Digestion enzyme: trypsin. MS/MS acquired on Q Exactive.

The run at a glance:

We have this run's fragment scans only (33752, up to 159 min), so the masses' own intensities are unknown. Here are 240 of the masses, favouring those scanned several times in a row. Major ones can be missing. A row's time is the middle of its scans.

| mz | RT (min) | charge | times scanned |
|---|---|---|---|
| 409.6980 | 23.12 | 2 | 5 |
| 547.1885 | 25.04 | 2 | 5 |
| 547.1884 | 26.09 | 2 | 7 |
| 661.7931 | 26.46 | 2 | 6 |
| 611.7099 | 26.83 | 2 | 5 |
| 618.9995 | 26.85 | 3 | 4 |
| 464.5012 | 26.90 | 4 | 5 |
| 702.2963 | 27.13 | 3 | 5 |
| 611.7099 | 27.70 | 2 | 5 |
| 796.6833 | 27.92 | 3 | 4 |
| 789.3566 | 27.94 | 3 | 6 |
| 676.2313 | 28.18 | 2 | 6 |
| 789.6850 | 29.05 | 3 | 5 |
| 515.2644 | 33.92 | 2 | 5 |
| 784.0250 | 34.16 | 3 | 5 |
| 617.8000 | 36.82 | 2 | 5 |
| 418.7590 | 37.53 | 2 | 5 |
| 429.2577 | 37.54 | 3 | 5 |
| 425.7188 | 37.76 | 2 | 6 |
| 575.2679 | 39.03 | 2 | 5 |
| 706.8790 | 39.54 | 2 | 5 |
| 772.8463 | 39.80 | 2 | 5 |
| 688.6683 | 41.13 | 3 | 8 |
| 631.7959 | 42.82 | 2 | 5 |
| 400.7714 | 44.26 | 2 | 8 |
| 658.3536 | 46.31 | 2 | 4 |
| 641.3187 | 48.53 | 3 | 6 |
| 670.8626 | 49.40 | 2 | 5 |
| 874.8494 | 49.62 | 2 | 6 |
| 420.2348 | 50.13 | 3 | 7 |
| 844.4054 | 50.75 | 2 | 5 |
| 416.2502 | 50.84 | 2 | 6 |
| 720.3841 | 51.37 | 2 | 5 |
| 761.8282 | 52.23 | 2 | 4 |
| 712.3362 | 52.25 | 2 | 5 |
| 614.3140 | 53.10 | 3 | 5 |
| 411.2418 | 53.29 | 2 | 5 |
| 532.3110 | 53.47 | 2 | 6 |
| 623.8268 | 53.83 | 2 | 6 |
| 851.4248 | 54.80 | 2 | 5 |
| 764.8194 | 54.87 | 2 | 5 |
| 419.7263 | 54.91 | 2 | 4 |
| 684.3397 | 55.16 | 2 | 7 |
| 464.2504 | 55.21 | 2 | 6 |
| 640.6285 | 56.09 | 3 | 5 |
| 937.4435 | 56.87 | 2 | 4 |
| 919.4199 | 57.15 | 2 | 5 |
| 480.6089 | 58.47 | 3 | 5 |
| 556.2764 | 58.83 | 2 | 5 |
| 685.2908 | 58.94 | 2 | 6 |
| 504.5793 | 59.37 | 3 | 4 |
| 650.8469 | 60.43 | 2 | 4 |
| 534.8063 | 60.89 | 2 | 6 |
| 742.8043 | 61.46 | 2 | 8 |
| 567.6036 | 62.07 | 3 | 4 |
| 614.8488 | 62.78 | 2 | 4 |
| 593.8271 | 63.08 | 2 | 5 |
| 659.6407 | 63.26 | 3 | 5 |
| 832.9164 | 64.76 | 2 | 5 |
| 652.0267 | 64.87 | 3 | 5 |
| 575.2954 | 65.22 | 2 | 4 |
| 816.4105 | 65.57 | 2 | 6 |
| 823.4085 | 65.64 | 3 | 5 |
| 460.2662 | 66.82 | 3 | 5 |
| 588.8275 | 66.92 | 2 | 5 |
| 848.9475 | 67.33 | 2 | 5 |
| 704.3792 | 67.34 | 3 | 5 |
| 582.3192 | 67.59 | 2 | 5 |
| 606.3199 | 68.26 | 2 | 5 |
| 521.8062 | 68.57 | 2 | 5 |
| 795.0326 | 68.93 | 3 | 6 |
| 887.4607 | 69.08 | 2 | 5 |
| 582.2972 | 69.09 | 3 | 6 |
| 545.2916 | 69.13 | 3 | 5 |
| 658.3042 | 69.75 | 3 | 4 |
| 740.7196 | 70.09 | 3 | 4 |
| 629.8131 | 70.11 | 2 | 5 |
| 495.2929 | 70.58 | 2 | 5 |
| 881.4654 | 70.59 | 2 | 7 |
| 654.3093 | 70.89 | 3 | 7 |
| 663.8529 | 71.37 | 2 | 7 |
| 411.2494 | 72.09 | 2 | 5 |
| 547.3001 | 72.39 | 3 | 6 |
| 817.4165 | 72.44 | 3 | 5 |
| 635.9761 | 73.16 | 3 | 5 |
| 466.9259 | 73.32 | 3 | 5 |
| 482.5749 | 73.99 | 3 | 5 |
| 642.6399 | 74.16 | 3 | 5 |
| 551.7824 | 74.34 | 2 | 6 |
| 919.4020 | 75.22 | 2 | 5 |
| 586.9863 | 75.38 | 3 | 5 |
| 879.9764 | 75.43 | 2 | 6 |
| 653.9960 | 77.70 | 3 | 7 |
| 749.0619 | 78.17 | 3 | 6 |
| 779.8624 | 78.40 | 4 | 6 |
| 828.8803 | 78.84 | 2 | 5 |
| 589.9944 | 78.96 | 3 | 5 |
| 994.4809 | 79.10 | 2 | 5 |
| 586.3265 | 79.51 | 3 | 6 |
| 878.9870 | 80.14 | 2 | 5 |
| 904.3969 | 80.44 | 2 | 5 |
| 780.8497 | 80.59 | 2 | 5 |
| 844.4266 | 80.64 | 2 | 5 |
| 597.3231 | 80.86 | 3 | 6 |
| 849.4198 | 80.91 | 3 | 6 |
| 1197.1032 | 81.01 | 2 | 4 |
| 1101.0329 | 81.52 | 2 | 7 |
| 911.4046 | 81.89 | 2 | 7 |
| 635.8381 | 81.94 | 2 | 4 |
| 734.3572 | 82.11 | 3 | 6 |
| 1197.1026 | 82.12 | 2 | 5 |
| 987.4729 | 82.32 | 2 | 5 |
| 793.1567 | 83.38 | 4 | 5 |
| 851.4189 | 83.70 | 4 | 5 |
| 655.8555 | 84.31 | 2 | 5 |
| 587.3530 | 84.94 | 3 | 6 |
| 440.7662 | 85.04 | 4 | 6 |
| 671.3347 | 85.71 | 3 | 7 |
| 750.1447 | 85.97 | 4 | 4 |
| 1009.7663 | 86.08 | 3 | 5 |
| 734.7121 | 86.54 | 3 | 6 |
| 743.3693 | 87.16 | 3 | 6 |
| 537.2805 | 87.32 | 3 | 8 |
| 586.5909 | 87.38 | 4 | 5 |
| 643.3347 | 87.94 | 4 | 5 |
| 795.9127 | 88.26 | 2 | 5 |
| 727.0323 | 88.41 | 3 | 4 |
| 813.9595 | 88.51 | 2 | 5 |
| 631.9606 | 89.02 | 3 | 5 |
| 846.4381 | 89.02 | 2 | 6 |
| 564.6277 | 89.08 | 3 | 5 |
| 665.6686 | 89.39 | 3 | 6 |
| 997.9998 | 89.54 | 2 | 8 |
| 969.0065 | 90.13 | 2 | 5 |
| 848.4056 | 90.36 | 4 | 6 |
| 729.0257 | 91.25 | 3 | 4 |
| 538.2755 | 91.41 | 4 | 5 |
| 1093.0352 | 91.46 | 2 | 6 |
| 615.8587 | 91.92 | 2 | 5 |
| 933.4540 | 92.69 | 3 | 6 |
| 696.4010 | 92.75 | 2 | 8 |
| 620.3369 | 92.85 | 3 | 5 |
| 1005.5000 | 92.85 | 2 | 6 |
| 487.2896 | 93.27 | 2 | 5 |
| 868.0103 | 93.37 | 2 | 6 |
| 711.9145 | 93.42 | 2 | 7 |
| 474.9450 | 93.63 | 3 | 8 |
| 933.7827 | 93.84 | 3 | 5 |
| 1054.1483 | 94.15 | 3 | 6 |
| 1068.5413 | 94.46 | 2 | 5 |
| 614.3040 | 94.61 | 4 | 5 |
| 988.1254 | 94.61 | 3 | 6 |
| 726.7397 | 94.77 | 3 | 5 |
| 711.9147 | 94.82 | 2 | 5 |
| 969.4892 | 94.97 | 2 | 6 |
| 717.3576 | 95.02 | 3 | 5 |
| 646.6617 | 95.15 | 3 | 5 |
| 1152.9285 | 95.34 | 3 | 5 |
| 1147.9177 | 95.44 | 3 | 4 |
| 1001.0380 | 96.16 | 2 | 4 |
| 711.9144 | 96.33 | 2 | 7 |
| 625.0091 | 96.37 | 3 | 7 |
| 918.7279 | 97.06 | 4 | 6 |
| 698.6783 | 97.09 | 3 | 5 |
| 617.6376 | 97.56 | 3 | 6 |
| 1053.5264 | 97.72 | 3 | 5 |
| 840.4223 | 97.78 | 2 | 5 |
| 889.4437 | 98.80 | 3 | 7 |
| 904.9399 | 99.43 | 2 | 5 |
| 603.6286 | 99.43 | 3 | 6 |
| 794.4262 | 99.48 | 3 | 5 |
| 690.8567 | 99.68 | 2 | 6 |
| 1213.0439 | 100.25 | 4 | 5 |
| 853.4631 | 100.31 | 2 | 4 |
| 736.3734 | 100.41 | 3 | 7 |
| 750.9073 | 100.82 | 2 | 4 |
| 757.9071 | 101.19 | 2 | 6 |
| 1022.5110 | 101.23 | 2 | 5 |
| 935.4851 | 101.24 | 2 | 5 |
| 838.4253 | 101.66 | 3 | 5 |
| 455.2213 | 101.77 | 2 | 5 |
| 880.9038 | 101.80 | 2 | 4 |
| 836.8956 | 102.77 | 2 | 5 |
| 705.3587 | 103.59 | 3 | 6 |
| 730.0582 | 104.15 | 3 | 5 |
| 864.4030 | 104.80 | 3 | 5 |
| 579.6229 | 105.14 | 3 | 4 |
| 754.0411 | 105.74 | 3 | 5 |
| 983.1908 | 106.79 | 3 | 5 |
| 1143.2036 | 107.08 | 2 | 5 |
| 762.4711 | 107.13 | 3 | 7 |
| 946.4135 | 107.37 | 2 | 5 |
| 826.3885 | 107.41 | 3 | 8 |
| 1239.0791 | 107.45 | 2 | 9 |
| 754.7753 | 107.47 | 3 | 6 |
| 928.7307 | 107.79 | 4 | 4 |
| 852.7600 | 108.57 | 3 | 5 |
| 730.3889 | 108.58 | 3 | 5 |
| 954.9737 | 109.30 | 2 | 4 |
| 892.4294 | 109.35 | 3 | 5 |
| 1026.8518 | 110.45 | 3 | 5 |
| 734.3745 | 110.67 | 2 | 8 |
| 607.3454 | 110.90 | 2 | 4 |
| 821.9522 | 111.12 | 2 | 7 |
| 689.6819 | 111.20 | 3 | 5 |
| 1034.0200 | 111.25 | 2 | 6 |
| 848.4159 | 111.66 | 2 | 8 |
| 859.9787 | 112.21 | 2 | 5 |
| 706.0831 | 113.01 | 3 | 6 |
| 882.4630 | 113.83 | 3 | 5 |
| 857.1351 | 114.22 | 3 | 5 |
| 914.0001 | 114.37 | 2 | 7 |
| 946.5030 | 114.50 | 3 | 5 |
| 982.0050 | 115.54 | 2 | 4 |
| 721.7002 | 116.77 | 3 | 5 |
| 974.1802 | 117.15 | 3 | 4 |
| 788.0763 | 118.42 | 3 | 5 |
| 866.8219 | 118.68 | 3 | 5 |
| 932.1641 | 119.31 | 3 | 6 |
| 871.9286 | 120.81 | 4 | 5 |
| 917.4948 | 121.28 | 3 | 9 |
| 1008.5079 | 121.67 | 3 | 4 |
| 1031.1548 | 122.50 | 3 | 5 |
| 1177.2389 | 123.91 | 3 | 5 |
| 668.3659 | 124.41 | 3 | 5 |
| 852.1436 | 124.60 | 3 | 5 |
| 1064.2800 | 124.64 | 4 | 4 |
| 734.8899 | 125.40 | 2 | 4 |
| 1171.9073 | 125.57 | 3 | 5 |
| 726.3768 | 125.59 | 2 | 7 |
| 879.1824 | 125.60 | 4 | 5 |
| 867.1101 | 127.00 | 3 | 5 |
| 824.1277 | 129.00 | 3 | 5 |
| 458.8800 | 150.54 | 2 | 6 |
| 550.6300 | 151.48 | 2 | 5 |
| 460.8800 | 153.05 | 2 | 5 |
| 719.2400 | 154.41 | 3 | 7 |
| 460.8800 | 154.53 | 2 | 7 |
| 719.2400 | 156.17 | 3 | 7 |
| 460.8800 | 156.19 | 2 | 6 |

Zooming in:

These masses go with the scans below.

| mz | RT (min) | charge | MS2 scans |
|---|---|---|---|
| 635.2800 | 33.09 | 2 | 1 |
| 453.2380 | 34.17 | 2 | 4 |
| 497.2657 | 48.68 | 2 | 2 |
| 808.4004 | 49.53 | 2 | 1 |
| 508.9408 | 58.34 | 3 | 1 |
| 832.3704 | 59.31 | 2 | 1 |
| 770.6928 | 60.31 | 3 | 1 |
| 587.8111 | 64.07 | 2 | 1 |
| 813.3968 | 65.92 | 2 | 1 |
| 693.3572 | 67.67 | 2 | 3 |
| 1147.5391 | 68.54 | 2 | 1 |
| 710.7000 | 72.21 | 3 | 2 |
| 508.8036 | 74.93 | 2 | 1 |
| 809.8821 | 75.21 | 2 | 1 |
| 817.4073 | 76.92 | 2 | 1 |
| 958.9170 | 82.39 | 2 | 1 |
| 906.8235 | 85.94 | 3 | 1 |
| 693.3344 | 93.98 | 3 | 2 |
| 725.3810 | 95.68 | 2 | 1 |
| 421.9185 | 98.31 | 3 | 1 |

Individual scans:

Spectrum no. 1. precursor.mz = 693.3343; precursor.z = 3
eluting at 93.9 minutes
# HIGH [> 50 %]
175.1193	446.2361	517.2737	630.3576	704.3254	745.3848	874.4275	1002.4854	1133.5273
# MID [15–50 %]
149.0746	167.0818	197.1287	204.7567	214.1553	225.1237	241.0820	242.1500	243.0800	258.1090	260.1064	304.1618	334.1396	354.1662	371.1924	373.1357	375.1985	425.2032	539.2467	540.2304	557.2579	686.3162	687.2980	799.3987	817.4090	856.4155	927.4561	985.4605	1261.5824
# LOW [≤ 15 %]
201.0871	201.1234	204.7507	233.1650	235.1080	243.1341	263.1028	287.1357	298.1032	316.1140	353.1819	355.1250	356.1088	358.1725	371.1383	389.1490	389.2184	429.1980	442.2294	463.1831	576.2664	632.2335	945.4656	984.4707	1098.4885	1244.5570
Match: unknown

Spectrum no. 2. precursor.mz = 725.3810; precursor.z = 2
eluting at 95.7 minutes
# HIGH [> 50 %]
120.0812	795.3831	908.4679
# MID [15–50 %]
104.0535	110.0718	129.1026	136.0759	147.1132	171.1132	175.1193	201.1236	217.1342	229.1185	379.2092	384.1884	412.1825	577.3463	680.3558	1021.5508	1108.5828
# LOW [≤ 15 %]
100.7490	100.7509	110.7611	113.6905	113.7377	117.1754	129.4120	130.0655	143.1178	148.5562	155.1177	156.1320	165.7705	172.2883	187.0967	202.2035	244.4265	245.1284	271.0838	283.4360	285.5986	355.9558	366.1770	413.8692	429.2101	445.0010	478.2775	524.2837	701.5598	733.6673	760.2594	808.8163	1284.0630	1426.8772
Match: LGGNSLLDCVVFGR, 0.99
Assignments: 120.0812: Imm-F | 143.1178: a2 | 171.1132: b2 | 175.1193: y1 | 201.1236: SL internal | 229.1185: LD internal | 379.2092: y3 | 412.1825: b5-NH3 | 429.2101: b5 | 478.2775: y4 | 524.2837: b6-H2O | 577.3463: y5 | 680.3558: y6 | 795.3831: y7 | 908.4679: y8 | 1021.5508: y9 | 1108.5828: y10

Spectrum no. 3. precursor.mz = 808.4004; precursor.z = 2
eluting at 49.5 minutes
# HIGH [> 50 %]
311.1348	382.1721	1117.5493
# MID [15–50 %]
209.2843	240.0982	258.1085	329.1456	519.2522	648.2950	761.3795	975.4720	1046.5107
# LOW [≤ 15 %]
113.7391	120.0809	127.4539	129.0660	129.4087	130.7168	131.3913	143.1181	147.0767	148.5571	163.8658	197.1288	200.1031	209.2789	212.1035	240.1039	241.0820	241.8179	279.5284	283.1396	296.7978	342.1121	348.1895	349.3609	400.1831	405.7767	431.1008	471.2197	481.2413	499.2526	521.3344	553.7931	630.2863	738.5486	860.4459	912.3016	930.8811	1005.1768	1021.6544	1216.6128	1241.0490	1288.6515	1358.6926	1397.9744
Match: EQAAVAADVIEGNGGSK, 0.99
Assignments: 200.1031: QA internal | 240.0982: b2-H2O | 241.0820: b2-NH3 | 258.1085: b2 | 311.1348: b3-H2O | 329.1456: b3 | 348.1895: y4 | 382.1721: b4-H2O | 400.1831: b4 | 481.2413: b5-H2O | 499.2526: b5 | 519.2522: y6 | 630.2863: y7-H2O | 648.2950: y7 | 761.3795: y8 | 860.4459: y9 | 975.4720: y10 | 1046.5107: y11 | 1117.5493: y12 | 1216.6128: y13 | 1358.6926: y15

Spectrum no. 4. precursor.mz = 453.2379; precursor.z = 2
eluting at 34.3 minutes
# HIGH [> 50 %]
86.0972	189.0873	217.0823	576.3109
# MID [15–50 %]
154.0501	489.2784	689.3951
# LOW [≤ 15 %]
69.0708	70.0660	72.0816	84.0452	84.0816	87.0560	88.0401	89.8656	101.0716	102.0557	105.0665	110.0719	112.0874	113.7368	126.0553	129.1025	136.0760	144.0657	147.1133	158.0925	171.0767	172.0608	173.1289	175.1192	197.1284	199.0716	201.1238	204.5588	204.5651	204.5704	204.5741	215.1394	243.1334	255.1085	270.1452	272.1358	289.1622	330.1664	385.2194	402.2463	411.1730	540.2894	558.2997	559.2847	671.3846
Match: SEISSLNR, 0.99
Assignments: 84.0452: Imm-E-H2O | 86.0972: Imm-L/I | 87.0560: Imm-N | 102.0557: Imm-E | 112.0874: Imm-R-NH3 | 158.0925: y1-NH3 | 173.1289: IS-CO internal | 175.1192: y1 | 189.0873: a2 | 199.0716: b2-H2O | 201.1238: IS internal | 215.1394: EI-CO internal | 217.0823: b2 | 243.1334: EI internal | 272.1358: y2-NH3 | 289.1622: y2 | 330.1664: b3 | 385.2194: y3-NH3 | 402.2463: y3 | 489.2784: y4 | 558.2997: y5-H2O | 559.2847: y5-NH3 | 576.3109: y5 | 671.3846: y6-H2O | 689.3951: y6

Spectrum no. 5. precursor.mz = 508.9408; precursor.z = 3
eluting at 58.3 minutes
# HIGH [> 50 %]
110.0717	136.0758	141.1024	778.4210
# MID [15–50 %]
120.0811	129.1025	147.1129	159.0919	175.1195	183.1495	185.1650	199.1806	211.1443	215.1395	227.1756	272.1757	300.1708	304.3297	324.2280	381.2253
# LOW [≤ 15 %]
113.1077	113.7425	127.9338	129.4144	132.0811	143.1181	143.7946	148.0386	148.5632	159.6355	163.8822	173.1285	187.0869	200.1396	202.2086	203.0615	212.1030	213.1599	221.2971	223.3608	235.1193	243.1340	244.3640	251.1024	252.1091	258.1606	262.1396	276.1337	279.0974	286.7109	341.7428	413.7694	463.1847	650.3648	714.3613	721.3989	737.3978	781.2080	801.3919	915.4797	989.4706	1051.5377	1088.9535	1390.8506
Match: IWVPNHGAVNVYR, 0.99
Assignments: 110.0717: Imm-H | 136.0758: Imm-Y | 159.0919: Imm-W | 175.1195: y1 | 272.1757: a2 | 300.1708: b2 | 381.2253: b3-H2O | 650.3648: y5 | 721.3989: y6 | 778.4210: y7 | 915.4797: y8

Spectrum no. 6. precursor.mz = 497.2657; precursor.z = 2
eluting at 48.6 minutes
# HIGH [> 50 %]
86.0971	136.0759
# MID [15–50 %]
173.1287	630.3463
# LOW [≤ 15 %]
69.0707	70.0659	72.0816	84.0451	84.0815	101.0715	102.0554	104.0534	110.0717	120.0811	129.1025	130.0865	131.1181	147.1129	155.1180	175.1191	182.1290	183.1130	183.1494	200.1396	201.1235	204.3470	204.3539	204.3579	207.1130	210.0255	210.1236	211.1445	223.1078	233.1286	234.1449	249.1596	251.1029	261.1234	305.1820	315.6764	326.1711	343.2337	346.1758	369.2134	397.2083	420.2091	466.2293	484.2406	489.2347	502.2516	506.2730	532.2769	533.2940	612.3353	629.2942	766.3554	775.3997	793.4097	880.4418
Match: ISYPLDASK, 0.99
Assignments: 70.0659: Imm-P | 84.0815: Imm-K-NH3 | 86.0971: Imm-L/I | 129.1025: y1-H2O | 130.0865: y1-NH3 | 136.0759: Imm-Y | 147.1129: y1 | 173.1287: a2 | 183.1130: b2-H2O | 183.1494: PL-CO internal | 201.1235: b2 | 211.1445: PL internal | 223.1078: SY-CO internal | 233.1286: YP-CO internal | 234.1449: y2 | 251.1029: SY internal | 261.1234: YP internal | 305.1820: y3 | 315.6764: y6++ | 326.1711: PLD internal | 346.1758: b3-H2O | 397.2083: y7++ | 420.2091: y4 | 484.2406: PLDAS internal | 489.2347: YPLD internal | 533.2940: y5 | 612.3353: y6-H2O | 630.3463: y6 | 775.3997: y7-H2O | 793.4097: y7 | 880.4418: y8

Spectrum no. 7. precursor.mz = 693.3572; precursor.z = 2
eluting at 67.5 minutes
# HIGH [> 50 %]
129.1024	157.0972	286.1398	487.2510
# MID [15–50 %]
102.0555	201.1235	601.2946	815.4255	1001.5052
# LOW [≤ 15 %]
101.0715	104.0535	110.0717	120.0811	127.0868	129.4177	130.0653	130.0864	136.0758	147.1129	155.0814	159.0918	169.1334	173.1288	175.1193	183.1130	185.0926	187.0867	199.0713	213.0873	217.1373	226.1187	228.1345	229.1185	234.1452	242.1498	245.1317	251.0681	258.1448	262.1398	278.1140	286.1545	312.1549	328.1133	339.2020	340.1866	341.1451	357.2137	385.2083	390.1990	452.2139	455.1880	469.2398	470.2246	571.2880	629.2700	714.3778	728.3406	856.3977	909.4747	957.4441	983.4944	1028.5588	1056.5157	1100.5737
Match: GVEVWTLNPQDK, 0.99
Assignments: 101.0715: Imm-Q | 102.0555: Imm-E | 129.1024: a2 | 130.0864: y1-NH3 | 147.1129: y1 | 157.0972: b2 | 159.0918: Imm-W | 201.1235: VE-CO internal | 226.1187: PQ internal | 228.1345: LN internal | 229.1185: VE internal | 258.1448: a3 | 262.1398: y2 | 286.1398: b3 | 286.1545: VW internal | 341.1451: PQD internal | 357.2137: a4 | 385.2083: b4 | 390.1990: y3 | 455.1880: NPQD internal | 469.2398: y4-H2O | 470.2246: y4-NH3 | 487.2510: y4 | 571.2880: b5 | 601.2946: y5 | 714.3778: y6 | 815.4255: y7 | 983.4944: y8-H2O | 1001.5052: y8 | 1100.5737: y9

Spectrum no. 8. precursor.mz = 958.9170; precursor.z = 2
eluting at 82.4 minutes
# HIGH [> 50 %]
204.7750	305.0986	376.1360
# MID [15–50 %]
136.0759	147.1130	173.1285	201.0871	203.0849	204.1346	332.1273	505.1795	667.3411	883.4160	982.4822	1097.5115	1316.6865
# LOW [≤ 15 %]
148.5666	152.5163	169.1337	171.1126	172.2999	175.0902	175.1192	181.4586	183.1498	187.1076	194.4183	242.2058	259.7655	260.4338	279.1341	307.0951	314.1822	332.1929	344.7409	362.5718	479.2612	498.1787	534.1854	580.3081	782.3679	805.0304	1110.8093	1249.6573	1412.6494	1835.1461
Match: (ac)-MMAESDLDVTDSTFQGK, 0.99
Assignments: 147.1130: y1 | 175.0902: MA-CO internal | 187.1076: y2-NH3 | 201.0871: AE internal | 203.0849: MA internal | 204.1346: y2 | 305.0986: b2 | 314.1822: y3-H2O | 332.1273: MAE internal | 332.1929: y3 | 376.1360: b3 | 479.2612: y4 | 505.1795: b4 | 580.3081: y5 | 667.3411: y6 | 782.3679: y7 | 883.4160: y8 | 982.4822: y9 | 1097.5115: y10 | 1412.6494: y13

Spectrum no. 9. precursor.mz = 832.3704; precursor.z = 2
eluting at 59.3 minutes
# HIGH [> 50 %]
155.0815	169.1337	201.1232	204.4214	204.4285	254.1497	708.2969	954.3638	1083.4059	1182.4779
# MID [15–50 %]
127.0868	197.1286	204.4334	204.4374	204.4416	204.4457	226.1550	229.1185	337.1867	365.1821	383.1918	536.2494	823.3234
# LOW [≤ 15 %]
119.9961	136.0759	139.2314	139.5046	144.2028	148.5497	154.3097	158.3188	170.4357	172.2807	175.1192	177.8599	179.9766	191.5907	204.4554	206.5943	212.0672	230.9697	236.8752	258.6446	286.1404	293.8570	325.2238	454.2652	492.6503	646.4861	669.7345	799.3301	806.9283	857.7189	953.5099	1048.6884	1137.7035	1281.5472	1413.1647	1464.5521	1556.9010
Match: VEGPVVEMDGDEMTR, 0.99
Assignments: 175.1192: y1 | 201.1232: a2 | 229.1185: b2 | 254.1497: GPV internal | 286.1404: b3 | 365.1821: b4-H2O | 383.1918: b4 | 536.2494: y4 | 708.2969: y6 | 823.3234: y7 | 954.3638: y8 | 1083.4059: y9 | 1182.4779: y10 | 1281.5472: y11

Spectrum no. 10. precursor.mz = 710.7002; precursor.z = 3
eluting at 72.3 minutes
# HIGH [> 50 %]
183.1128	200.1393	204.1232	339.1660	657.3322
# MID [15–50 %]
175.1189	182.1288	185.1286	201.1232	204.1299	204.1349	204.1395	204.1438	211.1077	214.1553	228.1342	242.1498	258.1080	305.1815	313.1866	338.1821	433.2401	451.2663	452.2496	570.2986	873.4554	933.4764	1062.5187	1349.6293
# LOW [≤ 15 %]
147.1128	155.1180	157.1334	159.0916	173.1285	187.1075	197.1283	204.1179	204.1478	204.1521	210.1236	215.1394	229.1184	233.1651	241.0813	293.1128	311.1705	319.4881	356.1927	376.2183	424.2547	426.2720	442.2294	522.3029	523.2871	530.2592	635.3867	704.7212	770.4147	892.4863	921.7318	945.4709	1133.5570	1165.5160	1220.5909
Match: QVQIALQESAEYLSHGATGK, 0.99
Assignments: 147.1128: y1 | 157.1334: IA-CO internal | 173.1285: LS-CO internal | 183.1128: LS-H2O internal | 185.1286: IA internal | 187.1075: y2-NH3 | 200.1393: a2 | 201.1232: LS internal | 204.1349: y2 | 210.1236: b2-H2O | 211.1077: b2-NH3 | 214.1553: QI-CO internal | 228.1342: b2 | 242.1498: QI internal | 258.1080: QE internal | 293.1128: EY internal | 305.1815: y3 | 313.1866: QIA internal | 338.1821: b3-H2O | 339.1660: b3-NH3 | 356.1927: b3 | 376.2183: y4 | 426.2720: QIAL internal | 433.2401: y5 | 442.2294: ALQE internal | 451.2663: b4-H2O | 452.2496: b4-NH3 | 522.3029: b5-H2O | 523.2871: b5-NH3 | 570.2986: y6 | 635.3867: b6-H2O | 657.3322: y7 | 770.4147: y8 | 892.4863: b8-H2O | 933.4764: y9 | 1062.5187: y10 | 1133.5570: y11 | 1220.5909: y12 | 1349.6293: y13

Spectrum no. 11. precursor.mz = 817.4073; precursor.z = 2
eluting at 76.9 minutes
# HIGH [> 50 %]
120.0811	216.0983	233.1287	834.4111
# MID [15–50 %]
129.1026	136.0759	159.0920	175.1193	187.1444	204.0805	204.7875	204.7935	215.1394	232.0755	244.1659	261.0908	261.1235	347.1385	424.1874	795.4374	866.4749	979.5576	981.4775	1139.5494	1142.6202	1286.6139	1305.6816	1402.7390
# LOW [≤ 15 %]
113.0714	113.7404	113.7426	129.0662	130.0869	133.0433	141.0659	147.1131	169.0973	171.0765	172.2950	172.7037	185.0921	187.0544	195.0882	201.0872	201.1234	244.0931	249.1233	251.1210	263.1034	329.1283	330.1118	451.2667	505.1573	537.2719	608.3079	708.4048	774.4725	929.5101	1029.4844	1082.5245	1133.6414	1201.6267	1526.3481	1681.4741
Match: C(cam)APYYLASSAVLYR, 0.99
Assignments: 133.0433: a1 | 136.0759: Imm-Y | 175.1193: y1 | 204.0805: a2 | 232.0755: b2 | 329.1283: b3 | 424.1874: PYY internal | 451.2667: y3 | 537.2719: PYYL internal | 608.3079: PYYLA internal | 708.4048: y6 | 795.4374: y7 | 866.4749: y8 | 979.5576: y9 | 1142.6202: y10 | 1305.6816: y11 | 1402.7390: y12

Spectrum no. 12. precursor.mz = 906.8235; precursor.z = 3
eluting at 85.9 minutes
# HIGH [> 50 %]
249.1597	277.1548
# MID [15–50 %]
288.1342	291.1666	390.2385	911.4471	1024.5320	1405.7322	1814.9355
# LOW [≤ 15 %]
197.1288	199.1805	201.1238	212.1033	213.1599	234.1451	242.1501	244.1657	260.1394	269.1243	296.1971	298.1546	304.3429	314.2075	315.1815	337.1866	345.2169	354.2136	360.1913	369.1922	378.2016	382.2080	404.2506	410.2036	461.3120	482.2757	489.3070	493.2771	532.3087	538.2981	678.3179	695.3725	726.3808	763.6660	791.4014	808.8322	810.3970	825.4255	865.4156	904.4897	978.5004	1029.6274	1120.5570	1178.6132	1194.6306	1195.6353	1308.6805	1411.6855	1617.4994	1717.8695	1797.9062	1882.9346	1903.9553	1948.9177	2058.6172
Match: YILVTWKPPSQPNGIITDYQLGSK, 0.99
Assignments: 201.1238: VT internal | 212.1033: PN internal | 213.1599: LV internal | 234.1451: y2 | 242.1501: QL internal | 249.1597: a2 | 260.1394: TW-CO internal | 269.1243: PNG internal | 277.1548: b2 | 288.1342: TW internal | 291.1666: y3 | 296.1971: LVT-H2O internal | 314.2075: LVT internal | 315.1815: WK internal | 382.2080: PNGI internal | 390.2385: b3 | 404.2506: y4 | 410.2036: PPSQ internal | 461.3120: a4 | 489.3070: b4 | 532.3087: y5 | 695.3725: y6 | 810.3970: y7 | 911.4471: y8 | 1024.5320: y9 | 1194.6306: y11 | 1195.6353: y11 13C | 1308.6805: y12 | 1405.7322: y13 | 1717.8695: y16 | 1797.9062: y17-NH3 | 1814.9355: y17

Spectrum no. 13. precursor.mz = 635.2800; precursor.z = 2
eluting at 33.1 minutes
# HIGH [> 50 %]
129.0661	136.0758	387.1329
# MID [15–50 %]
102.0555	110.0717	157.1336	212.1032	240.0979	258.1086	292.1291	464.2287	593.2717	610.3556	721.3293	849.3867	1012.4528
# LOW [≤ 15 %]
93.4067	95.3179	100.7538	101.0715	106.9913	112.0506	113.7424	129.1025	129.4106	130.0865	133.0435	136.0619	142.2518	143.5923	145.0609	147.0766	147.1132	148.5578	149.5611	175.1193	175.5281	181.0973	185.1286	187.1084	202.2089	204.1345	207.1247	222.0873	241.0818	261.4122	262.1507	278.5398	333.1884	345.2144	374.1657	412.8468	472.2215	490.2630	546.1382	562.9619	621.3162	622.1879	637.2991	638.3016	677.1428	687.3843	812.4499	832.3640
Match: EQYQQEMASR, 0.99
Assignments: 101.0715: Imm-Q | 102.0555: a1 | 136.0758: Imm-Y | 175.1193: y1 | 240.0979: b2-H2O | 241.0818: b2-NH3 | 258.1086: b2 | 262.1507: y2 | 292.1291: QY internal | 333.1884: y3 | 464.2287: y4 | 593.2717: y5 | 721.3293: y6 | 832.3640: y7-NH3 | 849.3867: y7 | 1012.4528: y8

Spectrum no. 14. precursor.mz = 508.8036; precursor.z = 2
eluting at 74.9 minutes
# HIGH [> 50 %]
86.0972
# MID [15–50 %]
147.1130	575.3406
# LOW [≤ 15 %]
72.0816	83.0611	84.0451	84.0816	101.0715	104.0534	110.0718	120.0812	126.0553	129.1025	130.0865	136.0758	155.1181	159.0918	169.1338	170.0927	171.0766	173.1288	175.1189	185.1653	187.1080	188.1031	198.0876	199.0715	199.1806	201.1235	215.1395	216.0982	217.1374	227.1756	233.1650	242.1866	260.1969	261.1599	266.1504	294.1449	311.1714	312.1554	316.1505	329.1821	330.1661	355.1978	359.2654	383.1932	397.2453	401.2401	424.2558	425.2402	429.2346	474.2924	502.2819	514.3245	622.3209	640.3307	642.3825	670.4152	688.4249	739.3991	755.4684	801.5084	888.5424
Match: QSLLTDVLK, 0.99
Assignments: 72.0816: Imm-V | 84.0451: Imm-Q-NH3 | 84.0816: Imm-K-NH3 | 86.0972: Imm-L/I | 101.0715: a1 | 129.1025: y1-H2O | 130.0865: y1-NH3 | 147.1130: y1 | 173.1288: SL-CO internal | 188.1031: a2 | 198.0876: b2-H2O | 199.0715: b2-NH3 | 199.1806: LL-CO internal | 201.1235: SL internal | 215.1395: LT internal | 216.0982: b2 | 227.1756: LL internal | 242.1866: y2-H2O | 260.1969: y2 | 311.1714: b3-H2O | 312.1554: b3-NH3 | 316.1505: TDV internal | 329.1821: b3 | 330.1661: LTD internal | 359.2654: y3 | 424.2558: b4-H2O | 425.2402: b4-NH3 | 429.2346: LTDV internal | 474.2924: y4 | 575.3406: y5 | 640.3307: b6-H2O | 670.4152: y6-H2O | 688.4249: y6 | 739.3991: b7-H2O | 801.5084: y7 | 888.5424: y8

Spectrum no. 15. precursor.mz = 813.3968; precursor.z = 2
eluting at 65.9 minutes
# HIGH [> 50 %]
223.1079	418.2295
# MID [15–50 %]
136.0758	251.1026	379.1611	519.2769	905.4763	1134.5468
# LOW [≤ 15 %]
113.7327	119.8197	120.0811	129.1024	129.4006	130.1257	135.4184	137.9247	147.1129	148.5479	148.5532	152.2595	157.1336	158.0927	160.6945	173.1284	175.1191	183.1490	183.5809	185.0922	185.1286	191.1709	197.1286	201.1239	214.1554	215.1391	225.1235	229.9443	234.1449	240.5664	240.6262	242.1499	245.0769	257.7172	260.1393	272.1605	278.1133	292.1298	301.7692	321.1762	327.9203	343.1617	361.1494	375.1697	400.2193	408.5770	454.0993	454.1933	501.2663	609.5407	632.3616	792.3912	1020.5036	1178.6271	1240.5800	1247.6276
Match: SYQINDLC(cam)LTPSSK, 0.99
Assignments: 129.1024: y1-H2O | 136.0758: Imm-Y | 147.1129: y1 | 185.0922: PS internal | 197.1286: LT-H2O internal | 214.1554: QI-CO internal | 215.1391: LT internal | 223.1079: a2 | 234.1449: y2 | 242.1499: QI internal | 251.1026: b2 | 292.1298: YQ internal | 321.1762: y3 | 343.1617: IND internal | 361.1494: b3-H2O | 375.1697: C(cam)LT internal | 379.1611: b3 | 400.2193: y4-H2O | 418.2295: y4 | 501.2663: y5-H2O | 519.2769: y5 | 632.3616: y6 | 792.3912: y7 | 905.4763: y8 | 1020.5036: y9 | 1134.5468: y10 | 1247.6276: y11

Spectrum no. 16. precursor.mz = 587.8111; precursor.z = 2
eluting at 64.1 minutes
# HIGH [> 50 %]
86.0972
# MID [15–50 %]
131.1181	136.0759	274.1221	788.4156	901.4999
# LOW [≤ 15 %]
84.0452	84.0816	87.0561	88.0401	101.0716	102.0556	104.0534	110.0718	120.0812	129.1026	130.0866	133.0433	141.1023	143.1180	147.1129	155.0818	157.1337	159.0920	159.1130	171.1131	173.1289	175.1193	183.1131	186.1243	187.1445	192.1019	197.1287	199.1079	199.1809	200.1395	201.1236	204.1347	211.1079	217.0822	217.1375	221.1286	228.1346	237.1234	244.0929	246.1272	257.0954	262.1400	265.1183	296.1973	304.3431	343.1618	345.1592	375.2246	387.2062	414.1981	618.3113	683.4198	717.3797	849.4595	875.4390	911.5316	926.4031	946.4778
Match: IC(cam)IAVNLEDK, 0.98
Assignments: 84.0452: Imm-E-H2O | 84.0816: Imm-K-NH3 | 86.0972: Imm-L/I | 87.0561: Imm-N | 88.0401: Imm-D | 102.0556: Imm-E | 129.1026: y1-H2O | 130.0866: y1-NH3 | 133.0433: Imm-C(cam) | 147.1129: y1 | 246.1272: a2 | 262.1400: y2 | 274.1221: b2 | 345.1592: C(cam)IA internal | 387.2062: b3 | 618.3113: y5 | 717.3797: y6 | 788.4156: y7 | 901.4999: y8

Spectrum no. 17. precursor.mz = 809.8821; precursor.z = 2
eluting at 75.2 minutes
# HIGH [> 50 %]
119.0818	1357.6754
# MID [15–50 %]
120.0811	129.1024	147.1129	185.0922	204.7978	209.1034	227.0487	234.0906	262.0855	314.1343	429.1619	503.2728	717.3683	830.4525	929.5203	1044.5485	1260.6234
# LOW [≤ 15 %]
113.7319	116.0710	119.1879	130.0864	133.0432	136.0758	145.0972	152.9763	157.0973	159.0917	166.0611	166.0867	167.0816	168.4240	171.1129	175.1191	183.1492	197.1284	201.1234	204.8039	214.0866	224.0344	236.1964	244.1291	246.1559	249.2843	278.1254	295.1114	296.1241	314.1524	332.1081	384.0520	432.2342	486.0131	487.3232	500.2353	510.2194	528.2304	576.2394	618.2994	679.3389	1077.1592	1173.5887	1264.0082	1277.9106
Match: TC(cam)PSEDVIVDAWAR, 0.99
Assignments: 133.0432: Imm-C(cam) | 157.0973: PS-CO internal | 159.0917: Imm-W | 167.0816: PS-H2O internal | 175.1191: y1 | 185.0922: PS internal | 234.0906: a2 | 246.1559: y2 | 262.0855: b2 | 296.1241: PSE-H2O internal | 314.1343: PSE internal | 332.1081: SED internal | 429.1619: PSED internal | 432.2342: y3 | 503.2728: y4 | 528.2304: PSEDV internal | 618.2994: y5 | 679.3389: y12++ | 717.3683: y6 | 830.4525: y7 | 929.5203: y8 | 1044.5485: y9 | 1173.5887: y10 | 1260.6234: y11 | 1357.6754: y12

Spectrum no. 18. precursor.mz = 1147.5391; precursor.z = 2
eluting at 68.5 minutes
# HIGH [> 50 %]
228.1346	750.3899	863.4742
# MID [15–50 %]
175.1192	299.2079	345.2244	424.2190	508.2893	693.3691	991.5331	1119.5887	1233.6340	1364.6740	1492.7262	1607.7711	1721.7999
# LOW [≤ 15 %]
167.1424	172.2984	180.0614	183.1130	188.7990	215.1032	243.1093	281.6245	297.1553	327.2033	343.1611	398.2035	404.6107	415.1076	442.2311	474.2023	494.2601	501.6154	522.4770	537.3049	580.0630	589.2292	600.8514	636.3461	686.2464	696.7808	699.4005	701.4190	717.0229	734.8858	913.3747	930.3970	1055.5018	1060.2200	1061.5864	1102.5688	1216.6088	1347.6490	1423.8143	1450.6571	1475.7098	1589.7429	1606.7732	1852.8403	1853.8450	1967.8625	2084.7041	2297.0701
Match: VGAVDMDNQMNQQLGGQYGIR, 0.99
Assignments: 175.1192: y1 | 215.1032: VD internal | 228.1346: b3 | 243.1093: NQ internal | 299.2079: a4 | 327.2033: b4 | 343.1611: GAVD internal | 345.2244: y3 | 424.2190: b5-H2O | 442.2311: b5 | 508.2893: y4 | 636.3461: y5 | 693.3691: y6 | 750.3899: y7 | 863.4742: y8 | 913.3747: b9-NH3 | 930.3970: b9 | 991.5331: y9 | 1102.5688: y10-NH3 | 1119.5887: y10 | 1216.6088: y11-NH3 | 1233.6340: y11 | 1347.6490: y12-NH3 | 1364.6740: y12 | 1475.7098: y13-NH3 | 1492.7262: y13 | 1589.7429: y14-NH3 | 1606.7732: y14 | 1607.7711: y14 13C | 1721.7999: y15 | 1852.8403: y16 | 1853.8450: y16 13C | 1967.8625: y17

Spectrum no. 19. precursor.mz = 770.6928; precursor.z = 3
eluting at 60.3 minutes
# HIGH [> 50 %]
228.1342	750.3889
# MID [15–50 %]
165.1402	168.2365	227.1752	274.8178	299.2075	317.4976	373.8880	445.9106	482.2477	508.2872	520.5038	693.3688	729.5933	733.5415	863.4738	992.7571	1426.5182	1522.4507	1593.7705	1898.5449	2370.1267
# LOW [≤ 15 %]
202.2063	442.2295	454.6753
Compared with scan 18, this peptide measures about 15.99 Da heavier. The peaks in common include that scan's b3, b5, y4, y6, y7 and y8.
Match: VGAVDMDNQM(ox)NQQLGGQYGIR, 0.60; or VGAVDM(ox)DNQMNQQLGGQYGIR, 0.25
Localization is not certain.
Assignments for the first candidate: 228.1342: b3 | 442.2295: b5 | 508.2872: y4 | 693.3688: y6 | 750.3889: y7 | 863.4738: y8

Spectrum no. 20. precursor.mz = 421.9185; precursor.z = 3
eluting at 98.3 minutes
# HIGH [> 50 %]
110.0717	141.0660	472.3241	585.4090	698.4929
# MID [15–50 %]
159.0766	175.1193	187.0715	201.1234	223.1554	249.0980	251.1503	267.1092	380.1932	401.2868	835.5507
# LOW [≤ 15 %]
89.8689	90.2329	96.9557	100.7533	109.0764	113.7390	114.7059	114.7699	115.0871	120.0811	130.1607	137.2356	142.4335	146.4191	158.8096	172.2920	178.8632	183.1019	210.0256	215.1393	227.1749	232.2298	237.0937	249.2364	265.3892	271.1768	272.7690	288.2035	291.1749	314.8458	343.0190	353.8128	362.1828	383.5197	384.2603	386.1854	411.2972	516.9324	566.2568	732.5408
Match: ADLEHILALLR, 0.99
Assignments: 110.0717: Imm-H | 159.0766: a2 | 175.1193: y1 | 187.0715: b2 | 223.1554: HI-CO internal | 227.1749: IL internal | 249.0980: EH-H2O internal | 251.1503: HI internal | 267.1092: EH internal | 271.1768: y2-NH3 | 288.2035: y2 | 362.1828: LEH-H2O internal | 380.1932: LEH internal | 384.2603: y3-NH3 | 401.2868: y3 | 411.2972: ILAL internal | 472.3241: y4 | 566.2568: b5 | 585.4090: y5 | 698.4929: y6 | 835.5507: y7

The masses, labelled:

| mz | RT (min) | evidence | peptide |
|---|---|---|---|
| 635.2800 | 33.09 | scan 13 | EQYQQEMASR |
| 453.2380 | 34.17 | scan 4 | SEISSLNR |
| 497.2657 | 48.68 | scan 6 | ISYPLDASK |
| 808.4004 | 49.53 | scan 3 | EQAAVAADVIEGNGGSK |
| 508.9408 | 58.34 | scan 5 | IWVPNHGAVNVYR |
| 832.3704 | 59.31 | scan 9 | VEGPVVEMDGDEMTR |
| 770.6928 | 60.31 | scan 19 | VGAVDMDNQM(ox)NQQLGGQYGIR (site uncertain) |
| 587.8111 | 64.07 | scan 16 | IC(cam)IAVNLEDK |
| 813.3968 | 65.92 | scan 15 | SYQINDLC(cam)LTPSSK |
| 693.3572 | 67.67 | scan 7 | GVEVWTLNPQDK |
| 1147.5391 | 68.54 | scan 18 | VGAVDMDNQMNQQLGGQYGIR |
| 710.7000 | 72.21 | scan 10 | QVQIALQESAEYLSHGATGK |
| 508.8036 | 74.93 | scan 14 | QSLLTDVLK |
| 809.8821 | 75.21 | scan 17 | TC(cam)PSEDVIVDAWAR |
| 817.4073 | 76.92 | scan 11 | C(cam)APYYLASSAVLYR |
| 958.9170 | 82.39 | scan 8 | (ac)-MMAESDLDVTDSTFQGK |
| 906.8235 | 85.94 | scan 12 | YILVTWKPPSQPNGIITDYQLGSK |
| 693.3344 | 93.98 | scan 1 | unknown |
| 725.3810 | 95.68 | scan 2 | LGGNSLLDCVVFGR |
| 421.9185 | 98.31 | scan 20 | ADLEHILALLR |